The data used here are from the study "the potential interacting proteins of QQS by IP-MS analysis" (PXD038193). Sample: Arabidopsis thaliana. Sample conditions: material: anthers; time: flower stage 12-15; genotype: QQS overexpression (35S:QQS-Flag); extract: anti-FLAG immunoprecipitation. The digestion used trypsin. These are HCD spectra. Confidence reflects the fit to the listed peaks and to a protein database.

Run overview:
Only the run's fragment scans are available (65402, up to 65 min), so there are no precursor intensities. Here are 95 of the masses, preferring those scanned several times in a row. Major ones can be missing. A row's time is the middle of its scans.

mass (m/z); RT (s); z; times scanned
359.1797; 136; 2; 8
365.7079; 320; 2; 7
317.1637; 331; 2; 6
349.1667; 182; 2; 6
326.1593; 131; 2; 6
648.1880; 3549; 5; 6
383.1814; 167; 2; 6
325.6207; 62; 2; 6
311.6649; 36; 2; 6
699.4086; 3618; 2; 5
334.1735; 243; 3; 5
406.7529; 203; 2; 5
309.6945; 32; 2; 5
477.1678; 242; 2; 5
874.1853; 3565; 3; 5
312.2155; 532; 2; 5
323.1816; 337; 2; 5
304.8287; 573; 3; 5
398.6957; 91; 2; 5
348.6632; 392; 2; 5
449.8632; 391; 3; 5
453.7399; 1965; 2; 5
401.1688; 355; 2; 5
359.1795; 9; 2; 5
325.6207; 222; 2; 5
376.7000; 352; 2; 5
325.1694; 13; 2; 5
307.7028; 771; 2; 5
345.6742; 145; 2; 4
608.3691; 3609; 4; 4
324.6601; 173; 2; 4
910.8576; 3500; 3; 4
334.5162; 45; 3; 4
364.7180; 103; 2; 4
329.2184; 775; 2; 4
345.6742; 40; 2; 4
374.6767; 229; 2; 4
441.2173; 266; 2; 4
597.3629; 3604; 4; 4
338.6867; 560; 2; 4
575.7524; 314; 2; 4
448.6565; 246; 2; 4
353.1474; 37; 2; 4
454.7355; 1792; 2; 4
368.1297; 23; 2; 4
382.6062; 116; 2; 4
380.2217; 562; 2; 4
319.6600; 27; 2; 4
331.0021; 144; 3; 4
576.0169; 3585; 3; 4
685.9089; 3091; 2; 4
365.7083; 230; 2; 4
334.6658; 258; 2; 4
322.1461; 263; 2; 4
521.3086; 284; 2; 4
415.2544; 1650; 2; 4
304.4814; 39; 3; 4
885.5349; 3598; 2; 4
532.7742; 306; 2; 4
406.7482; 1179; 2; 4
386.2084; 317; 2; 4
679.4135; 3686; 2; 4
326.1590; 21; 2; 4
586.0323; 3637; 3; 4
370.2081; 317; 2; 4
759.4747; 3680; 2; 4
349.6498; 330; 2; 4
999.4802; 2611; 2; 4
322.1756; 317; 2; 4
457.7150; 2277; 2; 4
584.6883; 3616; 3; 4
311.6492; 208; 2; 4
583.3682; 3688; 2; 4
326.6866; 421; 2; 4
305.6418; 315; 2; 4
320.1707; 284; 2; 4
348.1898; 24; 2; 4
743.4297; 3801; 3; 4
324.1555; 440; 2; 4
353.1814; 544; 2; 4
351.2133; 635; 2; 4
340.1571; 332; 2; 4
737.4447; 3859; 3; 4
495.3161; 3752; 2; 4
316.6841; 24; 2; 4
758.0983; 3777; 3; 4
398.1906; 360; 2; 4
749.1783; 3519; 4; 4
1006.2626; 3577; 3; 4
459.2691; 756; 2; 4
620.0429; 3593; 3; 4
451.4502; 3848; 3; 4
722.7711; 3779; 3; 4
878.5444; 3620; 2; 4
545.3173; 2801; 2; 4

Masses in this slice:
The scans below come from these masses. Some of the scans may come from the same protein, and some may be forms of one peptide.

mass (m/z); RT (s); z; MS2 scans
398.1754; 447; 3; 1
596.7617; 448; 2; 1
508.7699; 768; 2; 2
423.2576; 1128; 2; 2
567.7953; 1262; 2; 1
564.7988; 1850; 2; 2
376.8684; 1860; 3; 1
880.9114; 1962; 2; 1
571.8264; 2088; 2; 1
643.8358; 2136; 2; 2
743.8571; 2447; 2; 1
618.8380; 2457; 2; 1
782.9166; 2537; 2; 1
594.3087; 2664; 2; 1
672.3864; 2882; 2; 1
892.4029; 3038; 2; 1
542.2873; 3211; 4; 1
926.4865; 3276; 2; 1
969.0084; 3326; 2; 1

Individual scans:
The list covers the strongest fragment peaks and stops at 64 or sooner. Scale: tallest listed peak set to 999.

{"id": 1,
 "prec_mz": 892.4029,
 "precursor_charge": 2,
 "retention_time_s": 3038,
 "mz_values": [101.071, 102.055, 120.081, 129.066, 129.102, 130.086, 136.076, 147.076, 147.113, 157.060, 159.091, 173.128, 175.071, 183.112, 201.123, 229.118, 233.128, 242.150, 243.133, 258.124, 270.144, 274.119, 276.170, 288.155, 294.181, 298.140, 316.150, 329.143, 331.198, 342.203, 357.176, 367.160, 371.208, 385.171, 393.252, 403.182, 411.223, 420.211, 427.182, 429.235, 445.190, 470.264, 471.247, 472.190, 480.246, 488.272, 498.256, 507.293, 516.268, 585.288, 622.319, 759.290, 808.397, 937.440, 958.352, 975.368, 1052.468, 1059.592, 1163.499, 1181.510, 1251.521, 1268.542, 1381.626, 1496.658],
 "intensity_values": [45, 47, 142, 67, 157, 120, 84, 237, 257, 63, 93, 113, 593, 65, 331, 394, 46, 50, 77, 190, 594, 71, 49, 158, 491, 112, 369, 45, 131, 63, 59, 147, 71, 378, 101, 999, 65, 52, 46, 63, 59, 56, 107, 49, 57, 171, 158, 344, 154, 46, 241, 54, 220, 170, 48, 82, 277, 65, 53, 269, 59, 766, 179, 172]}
Suggested sequence: SSLDLSEDEWDNVFK
Match probability: 99%
Protein: hypothetical protein (At3g55290, A0A654FFZ1)
What each peak is:
mz,ion
403.182,b4
1268.542,y10
270.144,b3-H2O
175.071,b2
294.181,y2
229.118,LD internal
385.171,b4-H2O
316.150,SLD internal
507.293,y4
201.123,SL internal
1052.468,y8
1181.510,y9
147.113,y1
622.319,y5
147.076,a2
808.397,y6
1381.626,y11
1496.658,y12
488.272,a5
937.440,y7
288.155,b3
498.256,b5-H2O
129.102,y1-H2O
516.268,b5
120.081,imm F
130.086,y1-NH3
173.128,SL-CO internal
298.140,SLD-H2O internal
393.252,y3
159.091,imm W
183.112,SL-H2O internal
157.060,b2-H2O
429.235,SLDL internal
342.203,LDL internal
445.190,DLSE internal
1251.521,y10-NH3
1163.499,y9-H2O
276.170,y2-H2O
102.055,imm E
585.288,b6-H2O
329.143,DNV internal

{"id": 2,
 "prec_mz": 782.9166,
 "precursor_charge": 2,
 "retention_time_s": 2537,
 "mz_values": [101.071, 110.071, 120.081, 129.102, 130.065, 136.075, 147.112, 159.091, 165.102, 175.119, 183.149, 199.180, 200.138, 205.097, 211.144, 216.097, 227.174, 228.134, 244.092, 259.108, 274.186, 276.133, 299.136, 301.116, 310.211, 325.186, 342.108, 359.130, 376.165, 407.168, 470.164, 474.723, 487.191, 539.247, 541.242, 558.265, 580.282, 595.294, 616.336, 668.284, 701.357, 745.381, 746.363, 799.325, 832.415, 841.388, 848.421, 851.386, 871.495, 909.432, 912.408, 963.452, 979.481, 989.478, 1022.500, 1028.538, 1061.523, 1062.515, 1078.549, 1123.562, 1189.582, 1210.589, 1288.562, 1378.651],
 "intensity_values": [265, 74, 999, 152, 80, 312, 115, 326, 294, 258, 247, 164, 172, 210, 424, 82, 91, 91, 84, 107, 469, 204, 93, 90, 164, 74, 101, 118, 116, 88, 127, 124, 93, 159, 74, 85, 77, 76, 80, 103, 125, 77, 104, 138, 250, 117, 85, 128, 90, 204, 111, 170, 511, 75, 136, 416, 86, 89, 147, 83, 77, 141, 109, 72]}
Suggested sequence: LLQSTIYEVDLDR
Match probability: 90%
Protein: Protein MOR1 (MOR1, Q94FN2)
What each peak is:
mz,ion
136.075,imm Y
101.071,imm Q
175.119,y1
909.432,y7
199.180,a2
1210.589,y10
1022.500,y8
746.363,y6
227.174,b2
1123.562,y9
Likely co-fragmented peptide: WGDQVFSENLDVR/2 at m/z 782.88, with y2 274.186, b4 487.191, y5 616.336, y6 745.381, y7 832.415, y8 979.481, y9 1078.549, y12 1378.651

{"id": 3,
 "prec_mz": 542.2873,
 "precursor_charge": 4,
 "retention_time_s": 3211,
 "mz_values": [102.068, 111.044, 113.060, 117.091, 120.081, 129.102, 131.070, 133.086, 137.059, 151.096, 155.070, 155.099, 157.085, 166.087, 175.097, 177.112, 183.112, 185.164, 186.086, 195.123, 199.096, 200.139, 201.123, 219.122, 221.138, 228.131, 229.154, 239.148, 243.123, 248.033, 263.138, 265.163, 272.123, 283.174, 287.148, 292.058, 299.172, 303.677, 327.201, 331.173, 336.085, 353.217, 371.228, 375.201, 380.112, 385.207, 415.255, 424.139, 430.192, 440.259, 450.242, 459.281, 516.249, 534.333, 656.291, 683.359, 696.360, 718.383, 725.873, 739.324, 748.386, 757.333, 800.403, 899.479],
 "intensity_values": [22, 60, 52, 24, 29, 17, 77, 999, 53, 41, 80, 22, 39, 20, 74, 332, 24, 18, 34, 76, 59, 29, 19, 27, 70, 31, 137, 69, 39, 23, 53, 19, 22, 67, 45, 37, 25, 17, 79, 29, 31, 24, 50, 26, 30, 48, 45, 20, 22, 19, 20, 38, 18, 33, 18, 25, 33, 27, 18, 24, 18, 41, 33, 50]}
Suggested sequence: DAKDPETLANLVVC[Carbamidomethyl]SLHVGK
Match probability: 90%
Protein: Coatomer subunit epsilon-1 (At1g30630, Q9SA78) (or a close relative)
What each peak is:
mz,ion
899.479,y8
757.333,b7
800.403,y7
739.324,b7-H2O
430.192,b4
450.242,y8++
440.259,y4
656.291,b6
129.102,y1-H2O

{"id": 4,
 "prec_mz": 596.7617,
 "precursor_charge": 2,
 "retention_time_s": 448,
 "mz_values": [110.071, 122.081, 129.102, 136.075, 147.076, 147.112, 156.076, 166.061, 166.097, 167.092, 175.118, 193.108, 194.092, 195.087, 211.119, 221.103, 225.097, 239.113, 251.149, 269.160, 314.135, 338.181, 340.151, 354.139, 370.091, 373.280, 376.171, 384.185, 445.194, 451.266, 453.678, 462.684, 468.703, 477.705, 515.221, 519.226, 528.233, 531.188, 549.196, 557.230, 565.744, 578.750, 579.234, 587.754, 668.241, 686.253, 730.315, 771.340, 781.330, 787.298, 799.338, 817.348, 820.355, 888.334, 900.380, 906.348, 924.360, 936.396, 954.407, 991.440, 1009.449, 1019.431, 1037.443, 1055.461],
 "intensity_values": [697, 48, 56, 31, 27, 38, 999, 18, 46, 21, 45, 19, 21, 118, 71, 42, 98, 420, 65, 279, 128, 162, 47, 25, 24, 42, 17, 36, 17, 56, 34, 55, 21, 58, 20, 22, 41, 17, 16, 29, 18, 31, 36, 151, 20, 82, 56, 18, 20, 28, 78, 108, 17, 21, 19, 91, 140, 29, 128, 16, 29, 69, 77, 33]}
Suggested sequence: HTHSGGTMDLH
Match probability: 99%
Protein: Coatomer subunit epsilon-1 (At1g30630, Q9SA78)
What each peak is:
mz,ion
156.076,y1
110.071,imm H
239.113,b2
269.160,y2
587.754,p-H2O++
924.360,b9
954.407,y9
817.348,y8
225.097,HS internal
906.348,b9-H2O
799.338,y8-H2O
1037.443,b10
211.119,a2
1019.431,b10-H2O
251.149,y2-H2O
477.705,y9++
730.315,y7
462.684,b9++
221.103,b2-H2O
528.233,y10++
384.185,y3
453.678,b9-H2O++
1055.461,y10
936.396,y9-H2O
1009.449,a10
519.226,b10++
468.703,y9-H2O++
515.221,y4
445.194,b4-H2O
376.171,b3

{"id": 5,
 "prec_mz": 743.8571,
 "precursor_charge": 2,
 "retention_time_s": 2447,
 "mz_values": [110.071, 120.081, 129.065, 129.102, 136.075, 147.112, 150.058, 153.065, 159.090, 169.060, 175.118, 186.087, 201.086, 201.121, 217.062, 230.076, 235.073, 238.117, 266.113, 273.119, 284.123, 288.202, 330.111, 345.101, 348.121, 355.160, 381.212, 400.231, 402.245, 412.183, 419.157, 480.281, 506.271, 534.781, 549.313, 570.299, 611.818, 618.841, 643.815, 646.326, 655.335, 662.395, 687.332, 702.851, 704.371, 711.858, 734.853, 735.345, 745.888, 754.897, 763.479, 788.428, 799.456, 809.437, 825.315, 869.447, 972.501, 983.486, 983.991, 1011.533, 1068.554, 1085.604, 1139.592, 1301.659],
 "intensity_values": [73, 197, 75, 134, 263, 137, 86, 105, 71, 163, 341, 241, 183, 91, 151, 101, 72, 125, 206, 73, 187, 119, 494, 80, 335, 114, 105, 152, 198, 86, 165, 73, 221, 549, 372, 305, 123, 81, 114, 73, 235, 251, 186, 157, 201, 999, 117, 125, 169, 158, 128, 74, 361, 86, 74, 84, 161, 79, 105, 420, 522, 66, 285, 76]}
Suggested sequence: [Acetyl]-ASM[Oxidation]AGPDHLFNLR
Match probability: 99%
Protein: Coatomer subunit epsilon-1 (At1g30630, Q9SA78)
What each peak is:
mz,ion
711.858,p-CH4SO++
534.781,y9++
1068.554,y9
330.111,b3-H2O
1011.533,y8
549.313,y4
799.456,y6
175.118,y1
348.121,b3
570.299,y10++
1139.592,y10
662.395,y5
655.335,y12-CH4SO++
506.271,y8++
402.245,y3
120.081,imm F
284.123,b3-CH4SO
687.332,y12++
201.086,b2
419.157,b4
400.231,y6++
217.062,SM[Oxidation]-H2O internal
735.345,p-NH3++
611.818,y11-CH4SO++
288.202,y2
734.853,p-H2O++
355.160,b4-CH4SO
643.815,y11++
412.183,b5-CH4SO
129.065,AG internal
825.315,b8
110.071,imm H
235.073,SM[Oxidation] internal

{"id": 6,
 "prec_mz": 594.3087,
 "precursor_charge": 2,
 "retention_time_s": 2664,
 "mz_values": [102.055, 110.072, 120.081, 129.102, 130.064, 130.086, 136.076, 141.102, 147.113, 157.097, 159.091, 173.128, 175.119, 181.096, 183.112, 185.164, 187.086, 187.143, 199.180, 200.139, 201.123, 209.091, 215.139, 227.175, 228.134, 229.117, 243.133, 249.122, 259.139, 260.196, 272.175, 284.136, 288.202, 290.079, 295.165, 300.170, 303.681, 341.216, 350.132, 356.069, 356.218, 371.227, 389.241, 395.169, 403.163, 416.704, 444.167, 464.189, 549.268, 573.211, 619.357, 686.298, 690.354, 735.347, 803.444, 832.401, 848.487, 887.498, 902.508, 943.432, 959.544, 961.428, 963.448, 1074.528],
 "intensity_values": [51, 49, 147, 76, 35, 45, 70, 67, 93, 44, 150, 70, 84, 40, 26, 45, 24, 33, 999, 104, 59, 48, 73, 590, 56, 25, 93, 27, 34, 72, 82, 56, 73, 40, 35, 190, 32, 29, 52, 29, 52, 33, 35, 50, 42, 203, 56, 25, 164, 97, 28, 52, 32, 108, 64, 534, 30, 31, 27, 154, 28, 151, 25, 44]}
Suggested sequence: LLEPWC[Carbamidomethyl]ELK
Match probability: 99%
Protein: hypothetical protein (At3g55290, A0A654FFZ1)
What each peak is:
mz,ion
199.180,a2
227.175,b2
832.401,y6
416.704,y6++
549.268,y4
943.432,y7-H2O
159.091,imm W
735.347,y5
573.211,EPWC[Carbamidomethyl] internal
147.113,y1
243.133,LE internal
129.102,y1-H2O
215.139,LE-CO internal
260.196,y2
444.167,PWC[Carbamidomethyl] internal
686.298,PWC[Carbamidomethyl]EL internal
356.218,b3
102.055,imm E
130.086,y1-NH3
1074.528,y8
403.163,C[Carbamidomethyl]EL internal
290.079,C[Carbamidomethyl]E internal
389.241,y3
371.227,y3-H2O

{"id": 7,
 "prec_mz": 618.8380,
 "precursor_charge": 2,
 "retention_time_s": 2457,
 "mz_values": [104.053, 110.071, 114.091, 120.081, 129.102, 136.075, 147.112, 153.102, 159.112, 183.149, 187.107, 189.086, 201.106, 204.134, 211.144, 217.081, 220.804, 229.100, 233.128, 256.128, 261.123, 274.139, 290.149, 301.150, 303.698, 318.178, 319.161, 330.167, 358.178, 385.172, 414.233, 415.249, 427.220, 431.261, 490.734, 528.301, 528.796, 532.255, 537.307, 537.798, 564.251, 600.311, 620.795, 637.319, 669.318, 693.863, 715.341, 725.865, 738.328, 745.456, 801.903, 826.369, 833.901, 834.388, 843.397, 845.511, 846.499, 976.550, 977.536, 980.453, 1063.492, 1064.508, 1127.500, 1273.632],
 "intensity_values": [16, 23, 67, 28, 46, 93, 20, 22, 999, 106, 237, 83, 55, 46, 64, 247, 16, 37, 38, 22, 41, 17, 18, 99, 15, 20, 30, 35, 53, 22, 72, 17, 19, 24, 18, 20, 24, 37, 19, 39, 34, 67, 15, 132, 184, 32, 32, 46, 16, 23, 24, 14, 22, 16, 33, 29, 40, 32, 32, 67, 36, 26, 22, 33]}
Suggested sequence: YPMTSLILNGK
Match probability: 99%
Protein: Coatomer subunit epsilon-1 (At1g30630, Q9SA78)
What each peak is:
mz,ion
187.107,y2-NH3
301.150,y3-NH3
136.075,imm Y
414.233,y4-NH3
204.134,y2
129.102,y1-H2O
261.123,b2
233.128,a2
976.550,y9
845.511,y8
431.261,y4
528.796,y10-NH3++
147.112,y1
318.178,y3
528.301,y10-H2O++
537.307,y10++
104.053,imm M

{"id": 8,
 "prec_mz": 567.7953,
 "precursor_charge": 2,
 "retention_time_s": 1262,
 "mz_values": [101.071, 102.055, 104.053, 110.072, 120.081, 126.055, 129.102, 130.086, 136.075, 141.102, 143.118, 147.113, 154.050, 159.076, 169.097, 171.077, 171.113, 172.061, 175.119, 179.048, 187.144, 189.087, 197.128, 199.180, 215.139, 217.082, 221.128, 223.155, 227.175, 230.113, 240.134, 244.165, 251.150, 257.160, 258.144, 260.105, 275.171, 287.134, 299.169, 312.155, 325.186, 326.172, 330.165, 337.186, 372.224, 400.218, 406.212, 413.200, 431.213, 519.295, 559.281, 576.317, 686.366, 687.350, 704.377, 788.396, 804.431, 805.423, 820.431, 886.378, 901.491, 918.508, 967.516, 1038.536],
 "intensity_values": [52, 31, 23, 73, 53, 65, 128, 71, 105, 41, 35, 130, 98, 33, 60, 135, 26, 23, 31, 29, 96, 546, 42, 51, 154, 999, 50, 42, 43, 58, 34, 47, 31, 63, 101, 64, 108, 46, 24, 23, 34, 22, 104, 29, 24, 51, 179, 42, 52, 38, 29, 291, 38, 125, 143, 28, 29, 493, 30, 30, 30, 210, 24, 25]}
Suggested sequence: SEITQGLMQK
Match probability: 99%
Protein: hypothetical protein (At3g55290, A0A654FFZ1)
What each peak is:
mz,ion
217.082,b2
189.087,a2
805.423,y7
576.317,y5
918.508,y8
406.212,y3
215.139,IT internal
704.377,y6
147.113,y1
129.102,y1-H2O
687.350,y6-NH3
275.171,y2
330.165,b3
258.144,y2-NH3
187.144,IT-CO internal
130.086,y1-NH3
260.105,MQ internal
257.160,y2-H2O
230.113,TQ internal
431.213,b4
101.071,imm Q
400.218,ITQG internal
287.134,TQG internal
413.200,b4-H2O
197.128,IT-H2O internal
519.295,y4
143.118,GL-CO internal
102.055,imm E
788.396,y7-NH3
171.113,GL internal
299.169,QGL internal
312.155,b3-H2O
104.053,imm M

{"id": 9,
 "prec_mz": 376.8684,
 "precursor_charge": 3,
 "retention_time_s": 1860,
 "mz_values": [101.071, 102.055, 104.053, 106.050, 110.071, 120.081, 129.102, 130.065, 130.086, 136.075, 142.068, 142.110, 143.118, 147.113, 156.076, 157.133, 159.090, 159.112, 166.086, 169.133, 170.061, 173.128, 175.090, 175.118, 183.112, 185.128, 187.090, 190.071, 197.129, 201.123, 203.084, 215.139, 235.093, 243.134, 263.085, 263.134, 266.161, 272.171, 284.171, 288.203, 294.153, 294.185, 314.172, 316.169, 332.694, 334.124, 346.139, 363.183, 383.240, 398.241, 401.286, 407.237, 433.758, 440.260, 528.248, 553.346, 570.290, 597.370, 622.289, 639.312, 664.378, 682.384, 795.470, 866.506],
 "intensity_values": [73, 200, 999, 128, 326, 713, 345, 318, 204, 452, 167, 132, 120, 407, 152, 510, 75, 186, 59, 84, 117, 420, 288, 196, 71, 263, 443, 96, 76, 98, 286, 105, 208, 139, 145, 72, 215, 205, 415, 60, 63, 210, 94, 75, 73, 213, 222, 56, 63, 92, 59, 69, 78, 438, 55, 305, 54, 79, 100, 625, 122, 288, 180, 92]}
Suggested sequence: MMAIELGVHK
Match probability: 50%
Competing matches: MMALELGVHK (50%)
Protein: hypothetical protein (At3g55290, A0A654FFZ1)
What each peak is, taking the likeliest candidate:
mz,ion
104.053,imm M
440.260,y4
284.171,y2
147.113,y1
129.102,y1-H2O
110.071,imm H
553.346,y5
682.384,y6
266.161,y2-H2O
334.124,b3
235.093,a2
130.086,y1-NH3
102.055,imm E
795.470,y7
263.085,b2
664.378,y6-H2O
314.172,AIE internal
398.241,y7++
866.506,y8
433.758,y8++
316.169,MAI internal
332.694,y6-H2O++
407.237,LGVH internal
383.240,y3
294.153,GVH internal

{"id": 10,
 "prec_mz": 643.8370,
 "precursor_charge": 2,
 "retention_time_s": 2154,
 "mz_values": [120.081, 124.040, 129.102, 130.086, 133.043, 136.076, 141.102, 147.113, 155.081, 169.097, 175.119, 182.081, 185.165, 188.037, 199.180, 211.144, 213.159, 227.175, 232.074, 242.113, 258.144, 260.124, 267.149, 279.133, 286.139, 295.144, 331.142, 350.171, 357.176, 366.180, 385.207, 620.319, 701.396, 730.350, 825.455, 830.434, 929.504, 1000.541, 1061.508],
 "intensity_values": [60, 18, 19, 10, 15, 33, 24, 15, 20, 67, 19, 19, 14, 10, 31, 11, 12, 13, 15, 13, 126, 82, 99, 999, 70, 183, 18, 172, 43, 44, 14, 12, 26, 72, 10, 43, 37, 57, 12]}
Suggested sequence: LLC[Carbamidomethyl]AVPGWNEK
Match probability: 90%
Protein: Protein MOR1 (MOR1, Q94FN2)
What each peak is:
mz,ion
258.144,y2-H2O
730.350,y6
199.180,a2
129.102,y1-H2O
133.043,imm C(cam)
147.113,y1
227.175,b2
130.086,y1-NH3

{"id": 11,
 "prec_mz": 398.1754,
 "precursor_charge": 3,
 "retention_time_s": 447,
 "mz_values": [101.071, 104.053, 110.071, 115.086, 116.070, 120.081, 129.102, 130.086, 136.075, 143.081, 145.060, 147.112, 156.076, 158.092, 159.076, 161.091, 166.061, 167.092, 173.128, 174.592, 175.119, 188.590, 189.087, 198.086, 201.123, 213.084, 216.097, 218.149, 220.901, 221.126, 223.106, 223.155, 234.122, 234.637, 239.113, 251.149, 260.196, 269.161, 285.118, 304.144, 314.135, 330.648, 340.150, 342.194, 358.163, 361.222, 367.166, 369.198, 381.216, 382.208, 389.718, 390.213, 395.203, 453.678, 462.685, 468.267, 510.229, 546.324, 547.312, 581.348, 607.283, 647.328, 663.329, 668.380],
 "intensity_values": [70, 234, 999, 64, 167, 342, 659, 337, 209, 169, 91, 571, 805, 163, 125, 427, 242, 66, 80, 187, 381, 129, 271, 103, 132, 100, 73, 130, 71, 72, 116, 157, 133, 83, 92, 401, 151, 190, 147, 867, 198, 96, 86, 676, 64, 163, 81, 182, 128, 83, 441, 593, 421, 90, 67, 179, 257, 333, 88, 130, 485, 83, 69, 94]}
Suggested sequence: HTHSGGTMDLH
Match probability: 35%
Protein: Coatomer subunit epsilon-1 (At1g30630, Q9SA78), if the peptide is right
What each peak is:
mz,ion
110.071,imm H
156.076,y1
251.149,y2-H2O
104.053,imm M
269.161,y2
188.590,b3++
198.086,GGT-H2O internal
330.648,b7-H2O++
239.113,b2
453.678,b9-H2O++
216.097,GGT internal
462.685,b9++
358.163,b3-H2O

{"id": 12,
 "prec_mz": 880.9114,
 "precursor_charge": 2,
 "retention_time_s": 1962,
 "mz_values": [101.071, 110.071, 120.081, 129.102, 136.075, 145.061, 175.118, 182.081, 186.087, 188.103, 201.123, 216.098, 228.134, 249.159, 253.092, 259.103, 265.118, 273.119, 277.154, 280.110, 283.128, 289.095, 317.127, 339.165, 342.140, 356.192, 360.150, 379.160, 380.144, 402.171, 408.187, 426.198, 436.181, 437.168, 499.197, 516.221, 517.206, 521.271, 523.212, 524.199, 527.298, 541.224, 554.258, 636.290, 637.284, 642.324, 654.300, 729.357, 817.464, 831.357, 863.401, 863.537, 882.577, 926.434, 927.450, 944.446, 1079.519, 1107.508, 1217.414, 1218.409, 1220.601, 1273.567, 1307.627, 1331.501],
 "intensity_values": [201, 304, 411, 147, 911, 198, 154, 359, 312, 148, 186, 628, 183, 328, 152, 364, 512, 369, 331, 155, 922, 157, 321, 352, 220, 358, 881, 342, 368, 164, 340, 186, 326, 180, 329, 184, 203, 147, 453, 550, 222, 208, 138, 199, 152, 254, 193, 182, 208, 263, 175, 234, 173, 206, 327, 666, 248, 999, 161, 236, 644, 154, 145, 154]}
Suggested sequence: YLIHDSSQYISGNTY
Match probability: 99%
Protein: hypothetical protein (At3g55290, A0A654FFZ1)
What each peak is:
mz,ion
1107.508,b9
283.128,y2
136.075,imm Y
360.150,SGNT internal
944.446,b8
1220.601,b10
216.098,SQ internal
524.199,y5-NH3
265.118,y2-H2O
523.212,y5-H2O
273.119,GNT internal
380.144,y3-NH3
259.103,SGN internal
182.081,y1
379.160,y3-H2O
277.154,b2
249.159,a2
436.181,y4-H2O
110.071,imm H
642.324,b5
1079.519,a9
527.298,b4
541.224,y5
926.434,b8-H2O
101.071,imm Q
145.061,SG internal
201.123,IS internal
729.357,b6
437.168,y4-NH3
637.284,y6-NH3
253.092,HD internal
188.103,SQ-CO internal
1307.627,b11
554.258,b9++

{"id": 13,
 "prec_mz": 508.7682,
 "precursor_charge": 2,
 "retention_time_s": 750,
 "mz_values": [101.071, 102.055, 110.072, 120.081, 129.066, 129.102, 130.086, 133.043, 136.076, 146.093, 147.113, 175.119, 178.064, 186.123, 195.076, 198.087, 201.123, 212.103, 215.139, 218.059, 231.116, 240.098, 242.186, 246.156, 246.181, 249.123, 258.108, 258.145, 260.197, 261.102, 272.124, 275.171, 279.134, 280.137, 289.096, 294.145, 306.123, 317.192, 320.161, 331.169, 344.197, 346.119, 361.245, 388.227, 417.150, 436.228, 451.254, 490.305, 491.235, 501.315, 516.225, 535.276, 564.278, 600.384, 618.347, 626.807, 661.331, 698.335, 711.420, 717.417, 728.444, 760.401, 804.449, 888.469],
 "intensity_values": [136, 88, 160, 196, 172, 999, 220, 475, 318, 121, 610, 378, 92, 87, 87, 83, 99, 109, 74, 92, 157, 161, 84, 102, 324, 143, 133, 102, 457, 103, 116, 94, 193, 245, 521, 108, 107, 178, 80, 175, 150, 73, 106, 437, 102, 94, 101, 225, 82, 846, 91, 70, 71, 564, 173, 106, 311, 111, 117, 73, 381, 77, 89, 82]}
Suggested sequence: AGC[Carbamidomethyl]QVIAAAR
Match probability: 99%
Protein: hypothetical protein (At3g55290, A0A654FFZ1)
What each peak is:
mz,ion
501.315,y5
600.384,y6
289.096,b3
133.043,imm C(cam)
388.227,y4
728.444,y7
175.119,y1
317.192,y3
129.066,b2
101.071,a2
711.420,y7-NH3
261.102,a3
246.156,y2
417.150,b4
436.228,y8-NH3++
516.225,b5
888.469,y8
346.119,GC[Carbamidomethyl]Q internal

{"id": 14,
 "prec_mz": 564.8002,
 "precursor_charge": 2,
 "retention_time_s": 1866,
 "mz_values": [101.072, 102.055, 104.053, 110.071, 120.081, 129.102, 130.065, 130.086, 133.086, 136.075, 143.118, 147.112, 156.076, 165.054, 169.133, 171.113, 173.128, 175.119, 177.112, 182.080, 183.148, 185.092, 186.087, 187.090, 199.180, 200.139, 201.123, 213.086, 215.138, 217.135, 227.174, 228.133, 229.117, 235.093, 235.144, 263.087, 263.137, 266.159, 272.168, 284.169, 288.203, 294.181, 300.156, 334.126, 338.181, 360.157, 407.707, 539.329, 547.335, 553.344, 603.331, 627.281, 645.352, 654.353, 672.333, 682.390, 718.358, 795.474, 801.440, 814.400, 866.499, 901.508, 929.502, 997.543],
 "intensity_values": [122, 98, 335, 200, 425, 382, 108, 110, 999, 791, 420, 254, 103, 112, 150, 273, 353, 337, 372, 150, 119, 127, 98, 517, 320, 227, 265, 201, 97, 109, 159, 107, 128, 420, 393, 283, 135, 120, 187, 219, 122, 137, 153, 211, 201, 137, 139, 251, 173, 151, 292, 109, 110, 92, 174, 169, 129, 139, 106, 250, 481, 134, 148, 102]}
Suggested sequence: MMAIELGVHK
Match probability: 50%
Competing matches: MMALELGVHK (50%)
Protein: hypothetical protein (At3g55290, A0A654FFZ1)
What each peak is, taking the likeliest candidate:
mz,ion
866.499,y8
235.093,a2
129.102,y1-H2O
104.053,imm M
263.087,b2
147.112,y1
284.169,y2
334.126,b3
110.071,imm H
682.390,y6
300.156,ELG internal
553.344,y5
795.474,y7
266.159,y2-H2O
130.086,y1-NH3
997.543,y9
102.055,imm E

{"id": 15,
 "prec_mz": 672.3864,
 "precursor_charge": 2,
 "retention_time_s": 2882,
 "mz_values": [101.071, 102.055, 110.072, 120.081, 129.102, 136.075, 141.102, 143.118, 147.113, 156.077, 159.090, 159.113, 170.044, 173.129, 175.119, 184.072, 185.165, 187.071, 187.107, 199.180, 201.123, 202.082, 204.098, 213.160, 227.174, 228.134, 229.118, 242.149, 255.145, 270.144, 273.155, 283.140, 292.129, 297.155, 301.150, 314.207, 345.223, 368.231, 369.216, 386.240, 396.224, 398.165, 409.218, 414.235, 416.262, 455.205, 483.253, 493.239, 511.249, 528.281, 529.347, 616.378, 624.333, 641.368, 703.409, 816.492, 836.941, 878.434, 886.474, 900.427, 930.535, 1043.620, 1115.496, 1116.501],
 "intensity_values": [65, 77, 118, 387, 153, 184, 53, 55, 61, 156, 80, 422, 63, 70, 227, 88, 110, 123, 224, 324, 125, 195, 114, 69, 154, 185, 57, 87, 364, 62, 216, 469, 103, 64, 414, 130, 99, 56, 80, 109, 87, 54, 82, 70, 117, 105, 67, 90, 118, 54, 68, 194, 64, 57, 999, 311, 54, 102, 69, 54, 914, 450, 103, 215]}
Suggested sequence: GGSVINISSIAGIR
Match probability: 99%
Protein: hypothetical protein (At3g55290, A0A654FFZ1)
What each peak is:
mz,ion
703.409,y7
930.535,y9
283.140,b4-H2O
1043.620,y10
159.113,SV-CO internal
301.150,b4
816.492,y8
175.119,y1
187.107,SV internal
273.155,a4
202.082,b3
616.378,y6
228.134,IN internal
201.123,IS internal
511.249,b6-NH3
416.262,y4
185.165,VI-CO internal
386.240,a5
345.223,y3
184.072,b3-H2O
242.149,IAG internal
396.224,b5-H2O
173.129,IS-CO internal
414.235,b5
213.160,VI internal
529.347,y5
624.333,b7-NH3
641.368,b7
528.281,b6

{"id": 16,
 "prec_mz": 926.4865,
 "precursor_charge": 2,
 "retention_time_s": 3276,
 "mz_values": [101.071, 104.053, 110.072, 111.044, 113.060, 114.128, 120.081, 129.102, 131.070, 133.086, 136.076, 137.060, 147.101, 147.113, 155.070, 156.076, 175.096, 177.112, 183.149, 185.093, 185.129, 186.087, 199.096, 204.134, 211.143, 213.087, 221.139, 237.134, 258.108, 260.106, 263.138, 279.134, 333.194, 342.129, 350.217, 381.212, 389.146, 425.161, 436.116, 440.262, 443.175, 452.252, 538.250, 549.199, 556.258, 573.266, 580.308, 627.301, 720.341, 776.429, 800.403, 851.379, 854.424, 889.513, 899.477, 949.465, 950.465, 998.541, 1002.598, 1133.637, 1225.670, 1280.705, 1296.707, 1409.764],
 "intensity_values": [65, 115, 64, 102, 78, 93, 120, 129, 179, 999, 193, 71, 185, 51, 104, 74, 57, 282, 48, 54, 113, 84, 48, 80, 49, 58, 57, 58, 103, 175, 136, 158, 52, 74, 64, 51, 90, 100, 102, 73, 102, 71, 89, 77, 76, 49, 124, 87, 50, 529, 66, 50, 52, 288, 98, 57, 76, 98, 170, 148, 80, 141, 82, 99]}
Compared with scan 3, this peptide measures about 314.16 Da lighter. The peaks in common include that scan's y4, y7 and y8. Shifted by that mass: that scan's b6 to 342.129 (b3 here), b7 to 443.175 (b4 here).
Suggested sequence: DPETLANLVVC[Carbamidomethyl]SLHVGK
Match probability: 99%
Protein: Coatomer subunit epsilon-1 (At1g30630, Q9SA78) (or a close relative)
What each peak is:
mz,ion
129.102,y1-H2O
443.175,b4
425.161,b4-H2O
899.477,y8
998.541,y9
538.250,b5-H2O
627.301,b6
1296.707,y12
204.134,y2
1225.670,y11
556.258,b5
342.129,b3
440.262,y4
800.403,y7
110.072,imm H
213.087,b2
185.093,a2
854.424,b8
147.113,y1

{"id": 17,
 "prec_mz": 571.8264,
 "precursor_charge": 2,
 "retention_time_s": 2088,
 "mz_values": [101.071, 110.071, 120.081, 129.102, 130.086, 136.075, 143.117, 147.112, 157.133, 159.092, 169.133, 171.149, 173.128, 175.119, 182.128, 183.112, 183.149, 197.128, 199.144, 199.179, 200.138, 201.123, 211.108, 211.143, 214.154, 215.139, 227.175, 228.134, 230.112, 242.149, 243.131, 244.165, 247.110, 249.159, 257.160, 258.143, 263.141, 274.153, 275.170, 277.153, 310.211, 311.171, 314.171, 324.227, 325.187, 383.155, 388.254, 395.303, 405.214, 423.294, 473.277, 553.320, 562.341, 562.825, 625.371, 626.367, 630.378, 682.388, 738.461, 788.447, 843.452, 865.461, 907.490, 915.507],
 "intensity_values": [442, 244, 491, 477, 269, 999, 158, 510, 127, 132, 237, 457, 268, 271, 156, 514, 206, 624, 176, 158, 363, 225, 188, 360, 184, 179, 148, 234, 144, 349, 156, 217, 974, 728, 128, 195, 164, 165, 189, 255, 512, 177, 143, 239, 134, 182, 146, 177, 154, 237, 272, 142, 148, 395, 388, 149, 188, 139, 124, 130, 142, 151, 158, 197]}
Suggested sequence: QVDGLEILQK
Match probability: 99%
Protein: Protein MOR1 (MOR1, Q94FN2)
What each peak is:
mz,ion
147.112,y1
129.102,y1-H2O
101.071,a1
200.138,a2
130.086,y1-NH3
228.134,b2
915.507,y8
258.143,y2-NH3
275.170,y2
211.108,b2-NH3
630.378,y5
383.155,b4-NH3
388.254,y3
257.160,y2-H2O

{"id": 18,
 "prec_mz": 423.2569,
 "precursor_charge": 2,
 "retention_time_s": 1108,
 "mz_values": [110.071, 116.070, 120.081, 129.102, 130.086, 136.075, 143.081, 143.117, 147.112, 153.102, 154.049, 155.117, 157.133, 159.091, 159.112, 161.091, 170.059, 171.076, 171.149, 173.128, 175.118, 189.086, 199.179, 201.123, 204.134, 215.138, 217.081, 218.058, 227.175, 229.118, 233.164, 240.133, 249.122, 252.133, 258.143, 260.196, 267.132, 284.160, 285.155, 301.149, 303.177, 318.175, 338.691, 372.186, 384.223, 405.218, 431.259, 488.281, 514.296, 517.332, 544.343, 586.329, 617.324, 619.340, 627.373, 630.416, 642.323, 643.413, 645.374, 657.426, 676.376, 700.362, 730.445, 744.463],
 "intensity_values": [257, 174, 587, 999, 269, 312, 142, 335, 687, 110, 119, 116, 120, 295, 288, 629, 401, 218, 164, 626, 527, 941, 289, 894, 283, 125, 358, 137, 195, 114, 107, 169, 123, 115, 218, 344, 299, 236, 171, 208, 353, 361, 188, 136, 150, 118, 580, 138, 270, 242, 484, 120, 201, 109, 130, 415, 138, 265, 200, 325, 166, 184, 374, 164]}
Relative to scan 7, the neutral mass is about 391.16 Da lighter. Shared peaks include that scan's y1, y2, y3 and y4.
Suggested sequence: TSLILNGK
Match probability: 98%
Protein: Coatomer subunit epsilon-1 (At1g30630, Q9SA78) (or a close relative)
What each peak is:
mz,ion
129.102,y1-H2O
189.086,b2
147.112,y1
161.091,a2
431.259,y4
544.343,y5
318.175,y3
657.426,y6
204.134,y2
130.086,y1-NH3
284.160,b3-H2O
171.076,b2-H2O
301.149,y3-NH3
285.155,LNG internal
744.463,y7

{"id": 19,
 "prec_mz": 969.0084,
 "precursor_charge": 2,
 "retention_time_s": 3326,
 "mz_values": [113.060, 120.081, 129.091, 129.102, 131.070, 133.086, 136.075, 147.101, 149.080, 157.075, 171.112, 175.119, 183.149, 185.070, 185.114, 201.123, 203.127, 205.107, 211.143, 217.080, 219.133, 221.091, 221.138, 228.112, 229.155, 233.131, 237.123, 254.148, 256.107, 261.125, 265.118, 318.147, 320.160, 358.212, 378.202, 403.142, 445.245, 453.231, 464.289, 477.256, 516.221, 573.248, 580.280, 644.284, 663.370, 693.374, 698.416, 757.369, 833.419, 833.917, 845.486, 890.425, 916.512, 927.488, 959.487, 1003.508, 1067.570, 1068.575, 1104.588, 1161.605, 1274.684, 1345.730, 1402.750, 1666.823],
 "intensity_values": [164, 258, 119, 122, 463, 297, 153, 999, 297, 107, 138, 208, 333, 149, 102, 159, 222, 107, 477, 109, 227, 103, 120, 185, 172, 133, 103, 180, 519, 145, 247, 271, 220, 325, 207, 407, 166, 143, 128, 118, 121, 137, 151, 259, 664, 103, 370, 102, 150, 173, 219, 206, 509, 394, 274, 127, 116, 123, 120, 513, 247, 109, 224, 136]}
Suggested sequence: TYIVDSGATLPGVPIFSSL
Match probability: 80%
Protein: hypothetical protein (At3g55290, A0A654FFZ1), if the peptide is right
What each peak is:
mz,ion
663.370,y6
916.512,y9
358.212,PIF internal
120.081,imm F
265.118,b2
219.133,y2
378.202,b3
890.425,b9-H2O
254.148,PGV internal
445.245,PIFS internal
201.123,y2-H2O
136.075,imm Y
453.231,y4
464.289,PGVPI internal
1003.508,b10-H2O
1345.730,y14
237.123,a2

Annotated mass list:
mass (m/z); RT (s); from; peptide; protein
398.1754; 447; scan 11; HTHSGGTMDLH (only a guess); At1g30630, if the peptide is right
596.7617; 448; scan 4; HTHSGGTMDLH; At1g30630
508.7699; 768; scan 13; AGC[Carbamidomethyl]QVIAAAR; hypothetical protein (A0A654FFZ1)
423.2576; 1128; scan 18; TSLILNGK; At1g30630 (or a close relative)
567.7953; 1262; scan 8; SEITQGLMQK; hypothetical protein (A0A654FFZ1)
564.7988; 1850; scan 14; MMAIELGVHK (I or L uncertain); hypothetical protein (A0A654FFZ1)
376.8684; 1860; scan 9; MMAIELGVHK (I or L uncertain); hypothetical protein (A0A654FFZ1)
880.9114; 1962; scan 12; YLIHDSSQYISGNTY; hypothetical protein (A0A654FFZ1)
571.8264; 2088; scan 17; QVDGLEILQK; MOR1
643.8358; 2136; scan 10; LLC[Carbamidomethyl]AVPGWNEK; MOR1
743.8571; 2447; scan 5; [Acetyl]-ASM[Oxidation]AGPDHLFNLR; At1g30630
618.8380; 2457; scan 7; YPMTSLILNGK; At1g30630
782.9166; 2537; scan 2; LLQSTIYEVDLDR; MOR1
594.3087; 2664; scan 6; LLEPWC[Carbamidomethyl]ELK; hypothetical protein (A0A654FFZ1)
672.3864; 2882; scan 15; GGSVINISSIAGIR; hypothetical protein (A0A654FFZ1)
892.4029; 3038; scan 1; SSLDLSEDEWDNVFK; hypothetical protein (A0A654FFZ1)
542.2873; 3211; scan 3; DAKDPETLANLVVC[Carbamidomethyl]SLHVGK; At1g30630 (or a close relative)
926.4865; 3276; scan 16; DPETLANLVVC[Carbamidomethyl]SLHVGK; At1g30630 (or a close relative)
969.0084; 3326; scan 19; TYIVDSGATLPGVPIFSSL (uncertain); hypothetical protein (A0A654FFZ1), if the peptide is right

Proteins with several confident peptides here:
- Scans 1, 6, 8, 9, 12, 13, 14 and 15: 7 peptides of hypothetical protein (At3g55290, A0A654FFZ1). These scans cover residues 11-19, 43-52, 117-131, 154-167, 189-198, 211-220 and 249-263 of its 280 residues. Scan 19 may belong here too.
- Scans 2, 10 and 17: 3 peptides of Protein MOR1 (MOR1, Q94FN2). These scans cover residues 646-656, 1188-1197 and 1653-1665 of its 1978 residues.
- Scans 3, 4, 5, 7, 16 and 18: 6 peptides of Coatomer subunit epsilon-1 (At1g30630, Q9SA78). These scans cover residues 2-14, 129-139, 202-212 and 236-255 of its 292 residues. 3 of the peptides could also come from a close relative. Scan 11 may belong here too.